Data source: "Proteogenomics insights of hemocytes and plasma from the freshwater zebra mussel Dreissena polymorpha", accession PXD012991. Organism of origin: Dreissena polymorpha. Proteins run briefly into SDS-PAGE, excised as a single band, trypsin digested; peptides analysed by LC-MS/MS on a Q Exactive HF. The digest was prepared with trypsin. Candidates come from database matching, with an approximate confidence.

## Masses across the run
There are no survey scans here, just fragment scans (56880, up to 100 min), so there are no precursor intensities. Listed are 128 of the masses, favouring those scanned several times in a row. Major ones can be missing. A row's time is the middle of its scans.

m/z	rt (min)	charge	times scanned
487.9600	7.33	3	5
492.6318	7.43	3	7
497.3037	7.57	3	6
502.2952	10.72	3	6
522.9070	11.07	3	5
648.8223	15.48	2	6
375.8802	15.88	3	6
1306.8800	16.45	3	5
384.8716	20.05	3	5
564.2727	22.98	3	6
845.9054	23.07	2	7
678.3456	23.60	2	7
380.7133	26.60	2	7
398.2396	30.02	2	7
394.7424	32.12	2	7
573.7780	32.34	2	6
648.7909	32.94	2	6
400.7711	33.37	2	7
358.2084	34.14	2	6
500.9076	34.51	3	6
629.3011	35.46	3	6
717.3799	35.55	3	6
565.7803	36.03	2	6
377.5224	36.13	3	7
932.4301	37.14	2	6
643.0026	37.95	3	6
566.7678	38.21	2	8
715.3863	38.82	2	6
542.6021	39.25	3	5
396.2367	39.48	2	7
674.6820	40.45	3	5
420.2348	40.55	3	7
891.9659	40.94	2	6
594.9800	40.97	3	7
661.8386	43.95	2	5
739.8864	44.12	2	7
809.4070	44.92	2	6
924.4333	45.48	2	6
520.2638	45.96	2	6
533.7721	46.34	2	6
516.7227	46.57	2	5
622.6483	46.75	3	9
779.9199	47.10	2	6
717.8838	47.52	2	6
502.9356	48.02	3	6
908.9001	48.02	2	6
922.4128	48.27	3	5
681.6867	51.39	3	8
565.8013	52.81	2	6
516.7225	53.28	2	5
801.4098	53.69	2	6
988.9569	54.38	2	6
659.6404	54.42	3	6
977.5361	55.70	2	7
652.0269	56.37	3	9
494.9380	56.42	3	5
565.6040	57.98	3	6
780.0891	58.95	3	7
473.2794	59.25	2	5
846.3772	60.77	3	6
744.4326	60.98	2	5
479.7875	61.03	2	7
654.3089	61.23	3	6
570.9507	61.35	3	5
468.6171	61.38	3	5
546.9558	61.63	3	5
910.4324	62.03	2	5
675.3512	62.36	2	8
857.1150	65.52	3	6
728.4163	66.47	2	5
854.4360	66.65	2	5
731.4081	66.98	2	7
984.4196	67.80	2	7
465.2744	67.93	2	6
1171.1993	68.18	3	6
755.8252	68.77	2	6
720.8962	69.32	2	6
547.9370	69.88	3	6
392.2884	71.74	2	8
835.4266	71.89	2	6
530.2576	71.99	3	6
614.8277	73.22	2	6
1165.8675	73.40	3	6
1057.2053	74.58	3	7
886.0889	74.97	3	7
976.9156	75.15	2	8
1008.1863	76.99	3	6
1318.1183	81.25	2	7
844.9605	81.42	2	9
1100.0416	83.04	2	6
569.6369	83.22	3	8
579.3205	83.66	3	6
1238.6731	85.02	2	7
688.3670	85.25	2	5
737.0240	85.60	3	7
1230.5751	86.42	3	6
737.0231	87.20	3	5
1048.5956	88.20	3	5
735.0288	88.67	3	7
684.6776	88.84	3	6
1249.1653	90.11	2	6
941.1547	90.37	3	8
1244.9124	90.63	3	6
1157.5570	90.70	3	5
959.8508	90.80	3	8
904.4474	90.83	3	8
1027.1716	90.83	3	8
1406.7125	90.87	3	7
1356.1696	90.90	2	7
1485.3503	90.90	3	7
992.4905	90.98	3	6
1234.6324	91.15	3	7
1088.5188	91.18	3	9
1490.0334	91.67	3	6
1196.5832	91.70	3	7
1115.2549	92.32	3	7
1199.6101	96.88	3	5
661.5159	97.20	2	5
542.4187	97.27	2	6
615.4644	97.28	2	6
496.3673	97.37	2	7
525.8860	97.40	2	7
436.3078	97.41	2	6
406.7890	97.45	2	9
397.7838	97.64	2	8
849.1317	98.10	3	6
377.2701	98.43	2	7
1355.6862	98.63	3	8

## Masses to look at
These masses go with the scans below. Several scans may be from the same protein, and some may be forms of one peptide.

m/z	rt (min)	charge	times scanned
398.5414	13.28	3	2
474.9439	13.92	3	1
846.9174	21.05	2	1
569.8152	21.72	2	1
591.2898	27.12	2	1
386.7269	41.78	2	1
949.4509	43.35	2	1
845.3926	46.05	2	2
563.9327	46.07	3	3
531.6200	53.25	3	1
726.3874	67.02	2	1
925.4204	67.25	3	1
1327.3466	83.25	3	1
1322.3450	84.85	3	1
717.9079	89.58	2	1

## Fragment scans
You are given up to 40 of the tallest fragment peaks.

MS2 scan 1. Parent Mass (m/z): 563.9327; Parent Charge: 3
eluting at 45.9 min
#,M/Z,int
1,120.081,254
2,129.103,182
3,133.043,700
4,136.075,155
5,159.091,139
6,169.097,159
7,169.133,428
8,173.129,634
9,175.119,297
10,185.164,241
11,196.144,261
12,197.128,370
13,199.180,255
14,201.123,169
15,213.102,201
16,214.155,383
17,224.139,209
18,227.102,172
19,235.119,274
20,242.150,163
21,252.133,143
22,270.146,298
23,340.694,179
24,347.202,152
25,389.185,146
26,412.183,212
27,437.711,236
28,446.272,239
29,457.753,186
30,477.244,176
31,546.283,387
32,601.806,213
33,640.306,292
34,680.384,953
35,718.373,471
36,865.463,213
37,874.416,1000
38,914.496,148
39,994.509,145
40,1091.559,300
Peaks accounted for: 874.416 y8+, 133.043 Imm-C(cam), 173.129 a2+, 270.146 internal PAT, 175.119 y1+, 640.306 y6+, 437.711 y8++, 477.244 y5+, 201.123 b2+, 136.075 Imm-Y, 389.185 y7++, 252.133 internal PAT-H2O, 159.091 Imm-W
Best match: SLC[Carbamidomethyl]PATWPHYSGSAR, high
Source protein: Uncharacterized protein (DPMN_013757, A0A9D4S3Y4)
Probable second peptide in the scan: QLLIEPEGQPHVATR/3 at m/z 563.31, with 242.150 b2+, 347.202 y3+, 446.272 y4+, 680.384 y6+, 865.463 y8+, 994.509 y9+, 1091.559 y10+

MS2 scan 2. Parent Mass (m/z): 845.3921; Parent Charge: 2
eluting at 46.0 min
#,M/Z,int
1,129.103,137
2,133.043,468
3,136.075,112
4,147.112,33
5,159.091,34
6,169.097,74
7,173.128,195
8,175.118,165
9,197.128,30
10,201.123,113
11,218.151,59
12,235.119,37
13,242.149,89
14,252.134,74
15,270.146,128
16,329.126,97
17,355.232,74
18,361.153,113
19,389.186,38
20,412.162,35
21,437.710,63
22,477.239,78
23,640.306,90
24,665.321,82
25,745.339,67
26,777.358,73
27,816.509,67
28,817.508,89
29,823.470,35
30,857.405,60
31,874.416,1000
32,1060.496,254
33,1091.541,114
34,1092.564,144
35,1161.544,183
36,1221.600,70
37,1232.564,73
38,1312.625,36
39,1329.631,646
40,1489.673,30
Same neutral mass as scan 1, at another charge and at about the same time. Shared peaks include that scan's b2+, y1+, y5+, y6+, y7++, y8+ and y8++.
Peaks accounted for: 874.416 y8+, 1329.631 y12+, 133.043 Imm-C(cam), 1060.496 y9+, 173.128 a2+, 1161.544 y10+, 175.118 y1+, 270.146 internal PAT, 201.123 b2+, 361.153 b3+, 136.075 Imm-Y, 329.126 internal C[Carbamidomethyl]PA, 640.306 y6+, 665.321 y12++, 477.239 y5+, 252.134 internal PAT-H2O, 169.097 internal PA, 777.358 y7+, 1232.564 y11+, 745.339 y13++, 437.710 y8++, 389.186 y7++, 235.119 internal PH, 1312.625 y12-NH3+, 159.091 Imm-W, 1489.673 y13+
Best match: SLC[Carbamidomethyl]PATWPHYSGSAR, very high
Source protein: Uncharacterized protein (DPMN_013757, A0A9D4S3Y4)

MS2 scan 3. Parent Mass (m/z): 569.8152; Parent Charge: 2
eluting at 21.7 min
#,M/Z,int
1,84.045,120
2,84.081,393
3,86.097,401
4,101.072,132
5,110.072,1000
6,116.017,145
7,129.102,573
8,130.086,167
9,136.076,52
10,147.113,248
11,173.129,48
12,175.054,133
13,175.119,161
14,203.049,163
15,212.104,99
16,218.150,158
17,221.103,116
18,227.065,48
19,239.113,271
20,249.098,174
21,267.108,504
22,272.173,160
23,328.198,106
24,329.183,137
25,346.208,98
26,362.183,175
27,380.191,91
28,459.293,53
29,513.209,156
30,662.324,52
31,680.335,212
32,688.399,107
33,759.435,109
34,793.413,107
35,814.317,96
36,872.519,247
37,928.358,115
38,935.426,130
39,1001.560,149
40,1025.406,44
Peaks accounted for: 110.072 Imm-H, 129.102 y1-H2O+, 267.108 b2+, 86.097 Imm-L/I, 84.081 Imm-K-NH3, 239.113 a2+, 147.113 y1+, 872.519 y8+, 680.335 b6+, 362.183 b3-H2O+, 249.098 b2-H2O+, 130.086 y1-NH3+, 218.150 y2+, 1001.560 y9+, 329.183 y3-NH3+, 101.072 Imm-Q, 84.045 Imm-E-H2O, 759.435 y7+, 793.413 b7+, 688.399 y6+, 328.198 y3-H2O+, 346.208 y3+, 380.191 b3+, 459.293 y4+, 662.324 b6-H2O+
Best match: HELATQIQAK, very high
Source protein: Uncharacterized protein (DPMN_013757, A0A9D4S3Y4)

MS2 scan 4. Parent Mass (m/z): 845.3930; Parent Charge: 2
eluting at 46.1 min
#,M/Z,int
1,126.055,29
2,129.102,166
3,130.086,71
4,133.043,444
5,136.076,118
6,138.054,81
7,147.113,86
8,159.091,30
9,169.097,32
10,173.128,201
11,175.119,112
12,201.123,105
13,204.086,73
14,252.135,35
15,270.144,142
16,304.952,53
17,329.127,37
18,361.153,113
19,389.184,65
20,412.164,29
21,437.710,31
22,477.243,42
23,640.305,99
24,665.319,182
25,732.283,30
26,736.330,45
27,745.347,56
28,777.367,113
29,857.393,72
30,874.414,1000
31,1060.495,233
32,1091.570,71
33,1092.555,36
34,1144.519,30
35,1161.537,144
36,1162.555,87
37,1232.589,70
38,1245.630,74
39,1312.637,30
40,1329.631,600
Same precursor as scan 2 and at about the same time. Recurring here: that scan's y7++, y8+, y8++, y9+, y10+, y11+, y12+ and y12++.
Peaks accounted for: 874.414 y8+, 1329.631 y12+, 133.043 Imm-C(cam), 1060.495 y9+, 173.128 a2+, 665.319 y12++, 1161.537 y10+, 270.144 internal PAT, 136.076 Imm-Y, 361.153 b3+, 777.367 y7+, 175.119 y1+, 201.123 b2+, 640.305 y6+, 857.393 y8-NH3+, 1232.589 y11+, 389.184 y7++, 736.330 y13-H2O++, 477.243 y5+, 329.127 internal C[Carbamidomethyl]PA, 252.135 internal PAT-H2O, 169.097 internal PA, 437.710 y8++, 1144.519 y10-NH3+, 159.091 Imm-W
Best match: SLC[Carbamidomethyl]PATWPHYSGSAR, very high
Source protein: Uncharacterized protein (DPMN_013757, A0A9D4S3Y4)

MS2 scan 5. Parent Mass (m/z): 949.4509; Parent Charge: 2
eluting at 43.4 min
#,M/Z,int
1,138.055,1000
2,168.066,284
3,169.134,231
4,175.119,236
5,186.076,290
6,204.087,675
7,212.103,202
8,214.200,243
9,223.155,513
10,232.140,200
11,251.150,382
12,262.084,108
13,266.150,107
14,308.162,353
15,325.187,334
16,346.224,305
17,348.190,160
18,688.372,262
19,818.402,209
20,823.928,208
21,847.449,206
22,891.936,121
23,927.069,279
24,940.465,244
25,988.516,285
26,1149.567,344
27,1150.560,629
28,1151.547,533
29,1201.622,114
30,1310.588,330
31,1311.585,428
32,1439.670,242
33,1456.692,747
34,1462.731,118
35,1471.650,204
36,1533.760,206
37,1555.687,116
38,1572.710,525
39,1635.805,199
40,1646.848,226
Peaks accounted for: 1572.710 y13+, 308.162 b3-NH3+, 325.187 b3+, 847.449 y7+, 1471.650 y12+, 212.103 b2+, 348.190 y3+, 891.936 y15++, 1555.687 y13-NH3+
Best match: NPITSEC[Carbamidomethyl]FTKEELNSK picked at isotope +1, high
Source protein: Uncharacterized protein (DPMN_013757, A0A9D4S3Y4)

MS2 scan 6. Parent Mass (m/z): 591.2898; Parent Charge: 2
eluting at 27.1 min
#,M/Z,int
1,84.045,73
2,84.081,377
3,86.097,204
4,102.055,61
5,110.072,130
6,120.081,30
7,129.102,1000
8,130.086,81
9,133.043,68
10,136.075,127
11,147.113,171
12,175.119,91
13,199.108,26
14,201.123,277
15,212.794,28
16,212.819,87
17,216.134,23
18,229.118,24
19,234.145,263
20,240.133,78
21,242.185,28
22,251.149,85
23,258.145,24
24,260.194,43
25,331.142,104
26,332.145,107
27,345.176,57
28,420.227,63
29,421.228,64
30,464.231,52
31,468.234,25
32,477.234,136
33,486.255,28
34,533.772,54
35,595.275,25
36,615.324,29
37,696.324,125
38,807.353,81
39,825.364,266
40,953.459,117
Peaks accounted for: 129.102 y1-H2O+, 84.081 Imm-K-NH3, 201.123 a2+, 825.364 y7+, 234.145 y2+, 86.097 Imm-L/I, 147.113 y1+, 477.234 y8++, 696.324 y6+, 953.459 y8+, 807.353 y7-H2O+, 130.086 y1-NH3+, 240.133 internal KE-H2O, 84.045 Imm-E-H2O, 102.055 Imm-E, 345.176 y3-H2O+, 533.772 y9++, 464.231 y4+, 486.255 b4+, 242.185 internal LK, 595.275 y5+, 229.118 b2+, 258.145 internal KE, 216.134 y2-H2O+
Best match: DLKETMTESK, very high
Source protein: Uncharacterized protein (DPMN_013757, A0A9D4S3Y4)

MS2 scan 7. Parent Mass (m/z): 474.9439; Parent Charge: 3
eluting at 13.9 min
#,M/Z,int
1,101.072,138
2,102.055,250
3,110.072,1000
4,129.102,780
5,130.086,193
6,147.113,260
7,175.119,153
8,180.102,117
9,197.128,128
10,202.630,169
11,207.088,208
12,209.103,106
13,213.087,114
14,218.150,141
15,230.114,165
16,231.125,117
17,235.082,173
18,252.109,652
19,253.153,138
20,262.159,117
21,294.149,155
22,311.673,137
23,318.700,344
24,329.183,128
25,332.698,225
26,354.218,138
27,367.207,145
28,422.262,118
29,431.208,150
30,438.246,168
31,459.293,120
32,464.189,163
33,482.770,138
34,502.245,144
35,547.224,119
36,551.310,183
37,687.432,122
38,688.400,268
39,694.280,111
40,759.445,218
Against scan 3, the neutral mass is about 284.19 Da heavier. Recurring here: scan 3's y1+, y2+, y4+ and y6+. Shifted by that mass: that scan's b2+ to 551.310 (b4+ here).
Peaks accounted for: 110.072 Imm-H, 129.102 y1-H2O+, 688.400 y6+, 147.113 y1+, 102.055 Imm-E, 332.698 b5++, 130.086 y1-NH3+, 551.310 b4+, 202.630 b3-H2O++, 218.150 y2+, 482.770 b8++, 101.072 Imm-Q, 329.183 y3-NH3+, 459.293 y4+, 422.262 b3+
Best match: RKHELATQIQAK, very high
Source protein: Uncharacterized protein (DPMN_013757, A0A9D4S3Y4)
Probable second peptide in the scan: HNPDTENLAHM[Oxidation]K/3 at m/z 474.89, with 252.109 b2+, 294.149 y2+, 431.208 y3+, 464.189 b4+, 502.245 y4+, 694.280 b6+

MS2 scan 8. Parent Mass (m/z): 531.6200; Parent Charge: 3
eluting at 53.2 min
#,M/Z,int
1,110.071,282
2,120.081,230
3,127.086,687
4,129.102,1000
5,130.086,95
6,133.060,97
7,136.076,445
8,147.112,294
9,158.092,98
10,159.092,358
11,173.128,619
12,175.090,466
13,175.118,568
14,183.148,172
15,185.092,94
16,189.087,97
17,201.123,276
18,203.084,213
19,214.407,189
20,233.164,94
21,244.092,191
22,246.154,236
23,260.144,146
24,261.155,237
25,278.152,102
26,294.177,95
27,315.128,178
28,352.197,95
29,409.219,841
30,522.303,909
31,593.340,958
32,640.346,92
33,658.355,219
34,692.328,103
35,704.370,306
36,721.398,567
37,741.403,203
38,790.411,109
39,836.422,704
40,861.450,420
Peaks accounted for: 593.340 y5+, 522.303 y4+, 409.219 y3+, 836.422 y7+, 173.128 internal TV-CO, 175.118 y1+, 721.398 y6+, 136.076 Imm-Y, 704.370 y6-NH3+, 201.123 internal TV, 246.154 y2+, 658.355 b6+, 244.092 internal DQ, 315.128 internal DQA, 260.144 b2+, 158.092 y1-NH3+, 185.092 internal SP, 640.346 b6-H2O+
Best match: MKSPLTVDQALYAR, very high
Source protein: Uncharacterized protein (DPMN_013757, A0A9D4S3Y4)

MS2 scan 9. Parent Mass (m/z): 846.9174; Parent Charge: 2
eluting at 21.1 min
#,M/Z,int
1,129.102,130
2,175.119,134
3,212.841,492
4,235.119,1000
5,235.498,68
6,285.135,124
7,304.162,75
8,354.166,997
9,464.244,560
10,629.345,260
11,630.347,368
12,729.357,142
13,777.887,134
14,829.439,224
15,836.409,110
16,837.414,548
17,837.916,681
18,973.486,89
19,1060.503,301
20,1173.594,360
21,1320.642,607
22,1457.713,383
Peaks accounted for: 235.119 b2+, 354.166 b3-H2O+, 837.916 parent-H2O++ iso1, 1320.642 y12+, 464.244 y4+, 837.414 parent-H2O++, 1457.713 y13+, 1173.594 y11+, 1060.503 y10+, 729.357 y13++, 175.119 y1+, 777.887 y14++, 285.135 internal HF, 836.409 y8+
Best match: HPHFISHSVADTSTR picked at isotope +1, very high
Source protein: Uncharacterized protein (DPMN_013757, A0A9D4S3Y4)

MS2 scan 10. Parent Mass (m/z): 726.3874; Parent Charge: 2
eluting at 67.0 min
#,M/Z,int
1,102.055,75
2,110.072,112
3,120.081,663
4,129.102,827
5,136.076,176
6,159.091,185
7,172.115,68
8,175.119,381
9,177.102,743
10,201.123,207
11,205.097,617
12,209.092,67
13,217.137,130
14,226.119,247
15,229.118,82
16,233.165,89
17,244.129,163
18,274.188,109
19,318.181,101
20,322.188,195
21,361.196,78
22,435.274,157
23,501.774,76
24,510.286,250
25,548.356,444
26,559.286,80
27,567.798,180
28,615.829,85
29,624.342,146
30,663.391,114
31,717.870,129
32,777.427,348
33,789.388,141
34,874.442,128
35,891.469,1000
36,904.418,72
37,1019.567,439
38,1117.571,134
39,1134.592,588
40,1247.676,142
Peaks accounted for: 891.469 y7+, 177.102 a2+, 120.081 Imm-F, 205.097 b2+, 1134.592 y9+, 548.356 y4+, 1019.567 y8+, 175.119 y1+, 777.427 y6+, 510.286 y8++, 201.123 internal LD-CO, 322.188 y2+, 567.798 y9++, 244.129 internal DK, 435.274 y3+, 624.342 y10++, 1247.676 y10+, 789.388 b7+, 1117.571 y9-NH3+, 717.870 parent-NH3++, 874.442 y7-NH3+, 318.181 b3+, 615.829 y10-NH3++, 229.118 internal LD, 559.286 y9-NH3++, 501.774 y8-NH3++, 904.418 b8+
Best match: GFLDKNNDLLFR, very high
Source protein: Uncharacterized protein (DPMN_013757, A0A9D4S3Y4)

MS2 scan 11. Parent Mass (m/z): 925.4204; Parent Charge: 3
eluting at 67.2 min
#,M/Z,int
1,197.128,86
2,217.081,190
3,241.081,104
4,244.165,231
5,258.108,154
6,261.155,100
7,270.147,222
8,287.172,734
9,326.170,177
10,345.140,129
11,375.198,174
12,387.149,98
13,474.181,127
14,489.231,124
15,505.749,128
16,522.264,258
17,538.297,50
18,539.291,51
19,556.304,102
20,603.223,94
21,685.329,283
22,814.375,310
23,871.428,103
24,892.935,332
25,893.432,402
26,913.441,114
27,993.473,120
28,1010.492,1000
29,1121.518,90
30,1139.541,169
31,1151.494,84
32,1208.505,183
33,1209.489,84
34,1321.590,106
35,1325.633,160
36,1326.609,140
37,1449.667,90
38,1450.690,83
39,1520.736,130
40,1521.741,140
Peaks accounted for: 1010.492 y8+, 814.375 y6+, 685.329 y5+, 522.264 y4+, 217.081 b2+, 1208.505 b10+, 326.170 internal EPV, 375.198 y3+, 1139.541 y9+, 1325.633 y10+, 258.108 internal EQ, 345.140 b3+, 505.749 y8++, 474.181 b4+, 489.231 internal PVEY, 993.473 y8-NH3+, 913.441 y7+, 1321.590 b11+, 261.155 y2+, 387.149 internal EQE, 603.223 b5+, 1121.518 y9-H2O+, 1449.667 b12+, 197.128 internal PV, 1151.494 b9+
Best match: SEQEEYQKEGIQWEPVEYFNNK, very high
Source protein: Uncharacterized protein (DPMN_013757, A0A9D4S3Y4)

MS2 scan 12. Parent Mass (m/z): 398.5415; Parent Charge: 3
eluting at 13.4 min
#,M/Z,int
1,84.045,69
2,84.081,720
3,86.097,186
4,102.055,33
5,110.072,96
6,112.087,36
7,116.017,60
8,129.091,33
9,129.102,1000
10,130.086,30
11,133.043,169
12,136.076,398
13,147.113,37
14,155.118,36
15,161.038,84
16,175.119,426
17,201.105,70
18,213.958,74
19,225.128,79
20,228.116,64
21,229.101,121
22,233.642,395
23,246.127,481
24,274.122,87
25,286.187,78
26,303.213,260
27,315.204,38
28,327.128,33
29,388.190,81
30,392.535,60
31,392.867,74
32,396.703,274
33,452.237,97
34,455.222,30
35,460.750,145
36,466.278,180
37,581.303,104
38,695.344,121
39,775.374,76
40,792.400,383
Peaks accounted for: 84.081 Imm-K-NH3, 246.127 a2+, 175.119 y1+, 136.076 Imm-Y, 233.642 y3++, 792.400 y6+, 396.703 y6++, 303.213 y2+, 86.097 Imm-L/I, 466.278 y3+, 133.043 a1+, 460.750 y7++, 695.344 y5+, 581.303 y4+, 452.237 y7-NH3++, 274.122 b2+, 388.190 y6-NH3++, 225.128 y3-NH3++, 286.187 y2-NH3+, 775.374 y6-NH3+, 392.867 parent-NH3+++, 392.535 parent-H2O+++, 112.087 Imm-R-NH3, 327.128 internal PND, 455.222 internal KPND
Best match: C[Carbamidomethyl]IKPNDYKR, very high
Source protein: Uncharacterized protein (DPMN_013757, A0A9D4S3Y4)

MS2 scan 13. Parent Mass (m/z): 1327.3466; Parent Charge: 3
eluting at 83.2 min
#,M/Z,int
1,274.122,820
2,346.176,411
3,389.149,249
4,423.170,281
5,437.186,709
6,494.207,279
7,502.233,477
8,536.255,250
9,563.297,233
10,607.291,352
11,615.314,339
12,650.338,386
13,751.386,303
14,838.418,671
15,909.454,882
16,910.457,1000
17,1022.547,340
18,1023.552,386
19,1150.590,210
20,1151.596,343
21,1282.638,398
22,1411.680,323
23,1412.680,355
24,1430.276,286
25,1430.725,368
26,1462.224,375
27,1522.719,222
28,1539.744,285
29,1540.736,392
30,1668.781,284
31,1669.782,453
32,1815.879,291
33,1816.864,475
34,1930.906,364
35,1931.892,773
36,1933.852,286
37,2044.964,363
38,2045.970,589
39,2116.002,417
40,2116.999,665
Peaks accounted for: 910.457 b8-H2O+, 502.233 b4+, 1816.864 b32++, 1462.224 y26++, 615.314 b5+
Best match: IIC[Carbamidomethyl]DLIEAKPLGIISVLDEEC[Carbamidomethyl]LRPGDTTDM[Oxidation]TFLSK picked at isotope +1, low; IIC[Carbamidomethyl]DLIEAKPLGIISVLDEEC[Carbamidomethyl]LRP[Oxidation]GDTTDMTFLSK picked at isotope +1, very low
These differ only in where the modification sits.
Source protein: Uncharacterized protein (DPMN_013757, A0A9D4S3Y4), if the peptide is right

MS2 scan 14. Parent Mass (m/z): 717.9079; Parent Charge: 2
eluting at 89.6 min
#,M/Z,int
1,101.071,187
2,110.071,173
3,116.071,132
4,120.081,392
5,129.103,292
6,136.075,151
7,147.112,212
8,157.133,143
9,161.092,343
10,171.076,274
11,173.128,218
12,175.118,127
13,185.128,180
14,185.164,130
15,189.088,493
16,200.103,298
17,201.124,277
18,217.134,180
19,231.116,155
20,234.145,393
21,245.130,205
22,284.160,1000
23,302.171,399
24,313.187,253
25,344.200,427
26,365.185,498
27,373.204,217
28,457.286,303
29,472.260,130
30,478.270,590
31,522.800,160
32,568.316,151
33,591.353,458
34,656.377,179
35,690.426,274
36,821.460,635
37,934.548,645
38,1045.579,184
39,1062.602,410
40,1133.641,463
Peaks accounted for: 284.160 b3-H2O+, 934.548 y8+, 821.460 y7+, 478.270 y4+, 365.185 y3+, 189.088 b2+, 1133.641 y10+, 591.353 y5+, 344.200 internal LMV, 1062.602 y9+, 302.171 b3+, 234.145 y2+, 161.092 a2+, 457.286 internal LMVI, 200.103 internal AQ, 129.103 y1-H2O+, 201.124 internal SL, 171.076 b2-H2O+, 690.426 y6+, 313.187 internal LAQ, 173.128 internal SL-CO, 373.204 b4+, 147.112 y1+, 245.130 internal LM, 101.071 Imm-Q, 1045.579 y9-NH3+, 185.128 internal LA, 522.800 y9-H2O++, 231.116 internal MV, 157.133 internal LA-CO, 472.260 internal QLMV
Best match: TSLAQLMVILMSK, very high
Source protein: Uncharacterized protein (DPMN_013757, A0A9D4S3Y4)

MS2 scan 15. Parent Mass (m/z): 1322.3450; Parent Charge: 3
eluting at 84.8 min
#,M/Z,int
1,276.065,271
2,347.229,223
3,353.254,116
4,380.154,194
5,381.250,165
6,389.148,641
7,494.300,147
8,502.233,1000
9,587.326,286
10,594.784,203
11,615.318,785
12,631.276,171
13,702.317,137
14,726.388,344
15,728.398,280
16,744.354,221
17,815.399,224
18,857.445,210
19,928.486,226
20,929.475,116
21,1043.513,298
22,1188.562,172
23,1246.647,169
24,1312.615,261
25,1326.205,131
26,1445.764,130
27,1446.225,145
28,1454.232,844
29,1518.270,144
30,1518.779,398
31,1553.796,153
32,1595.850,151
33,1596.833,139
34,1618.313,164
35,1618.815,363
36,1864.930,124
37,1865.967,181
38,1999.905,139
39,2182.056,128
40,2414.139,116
Peaks accounted for: 502.233 b4+, 1454.232 y26++, 615.318 b5+, 389.148 internal IC[Carbamidomethyl]D, 1518.779 y27++ iso1, 1618.815 y29++ iso1, 726.388 y6+, 1043.513 y9+, 587.326 a5+, 728.398 b6+, 276.065 internal C[Carbamidomethyl]D, 1312.615 y12+, 928.486 b8+, 347.229 y3+, 857.445 b7+, 381.250 internal PLGI, 1618.313 y29++, 1553.796 y28++, 494.300 y4+, 1518.270 y27++, 1999.905 y17+, 1326.205 b23++, 2414.139 y21+
Best match: IIC[Carbamidomethyl]DLIEAKPLGIISVLDEEC[Carbamidomethyl]LRPGDTTDMTFLSK picked at isotope +2, high
Source protein: Uncharacterized protein (DPMN_013757, A0A9D4S3Y4)

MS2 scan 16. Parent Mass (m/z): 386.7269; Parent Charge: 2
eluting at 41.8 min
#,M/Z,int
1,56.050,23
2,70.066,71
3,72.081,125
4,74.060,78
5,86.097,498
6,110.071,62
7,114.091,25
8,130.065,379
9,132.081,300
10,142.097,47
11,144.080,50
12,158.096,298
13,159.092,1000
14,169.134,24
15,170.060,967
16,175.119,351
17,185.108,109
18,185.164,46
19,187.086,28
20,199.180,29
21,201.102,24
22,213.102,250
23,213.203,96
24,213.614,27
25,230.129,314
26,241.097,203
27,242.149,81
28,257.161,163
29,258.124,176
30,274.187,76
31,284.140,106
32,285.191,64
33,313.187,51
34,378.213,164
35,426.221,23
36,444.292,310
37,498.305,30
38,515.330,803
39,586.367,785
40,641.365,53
Peaks accounted for: 159.092 Imm-W, 515.330 y5+, 586.367 y6+, 86.097 Imm-L/I, 175.119 y1+, 230.129 a2+, 444.292 y4+, 258.124 b2+, 378.213 parent-NH3++, 257.161 y2-NH3+, 72.081 Imm-V, 242.149 internal AGI, 274.187 y2+, 313.187 internal AAGI, 498.305 y5-NH3+
Best match: WAAGIVR, high
Source protein: Uncharacterized protein (DPMN_013757, A0A9D4S3Y4)

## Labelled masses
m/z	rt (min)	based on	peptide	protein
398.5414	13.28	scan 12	C[Carbamidomethyl]IKPNDYKR	Uncharacterized protein (A0A9D4S3Y4)
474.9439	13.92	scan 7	RKHELATQIQAK	Uncharacterized protein (A0A9D4S3Y4)
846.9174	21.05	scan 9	HPHFISHSVADTSTR picked at isotope +1	Uncharacterized protein (A0A9D4S3Y4)
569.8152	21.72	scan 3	HELATQIQAK	Uncharacterized protein (A0A9D4S3Y4)
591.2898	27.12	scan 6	DLKETMTESK	Uncharacterized protein (A0A9D4S3Y4)
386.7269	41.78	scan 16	WAAGIVR	Uncharacterized protein (A0A9D4S3Y4)
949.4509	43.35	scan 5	NPITSEC[Carbamidomethyl]FTKEELNSK picked at isotope +1	Uncharacterized protein (A0A9D4S3Y4)
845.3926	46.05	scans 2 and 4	SLC[Carbamidomethyl]PATWPHYSGSAR	Uncharacterized protein (A0A9D4S3Y4)
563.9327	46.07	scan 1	SLC[Carbamidomethyl]PATWPHYSGSAR	Uncharacterized protein (A0A9D4S3Y4)
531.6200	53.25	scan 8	MKSPLTVDQALYAR	Uncharacterized protein (A0A9D4S3Y4)
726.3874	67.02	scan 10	GFLDKNNDLLFR	Uncharacterized protein (A0A9D4S3Y4)
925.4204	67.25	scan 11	SEQEEYQKEGIQWEPVEYFNNK	Uncharacterized protein (A0A9D4S3Y4)
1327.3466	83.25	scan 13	IIC[Carbamidomethyl]DLIEAKPLGIISVLDEEC[Carbamidomethyl]LRPGDTTDM[Oxidation]TFLSK picked at isotope +1 (uncertain)	Uncharacterized protein (A0A9D4S3Y4), if the peptide is right
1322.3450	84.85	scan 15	IIC[Carbamidomethyl]DLIEAKPLGIISVLDEEC[Carbamidomethyl]LRPGDTTDMTFLSK picked at isotope +2	Uncharacterized protein (A0A9D4S3Y4)
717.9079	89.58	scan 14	TSLAQLMVILMSK	Uncharacterized protein (A0A9D4S3Y4)

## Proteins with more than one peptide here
- Scans 1, 2, 3, 4, 5, 6, 7, 8, 9, 10, 11, 12, 14, 15 and 16: 13 peptides of Uncharacterized protein (DPMN_013757, A0A9D4S3Y4). These scans cover residues 1-14, 87-143, 151-165, 188-225, 237-249, 256-264, 308-322, 364-375 and 413-419 of its 706 residues. Scan 13 may belong here too.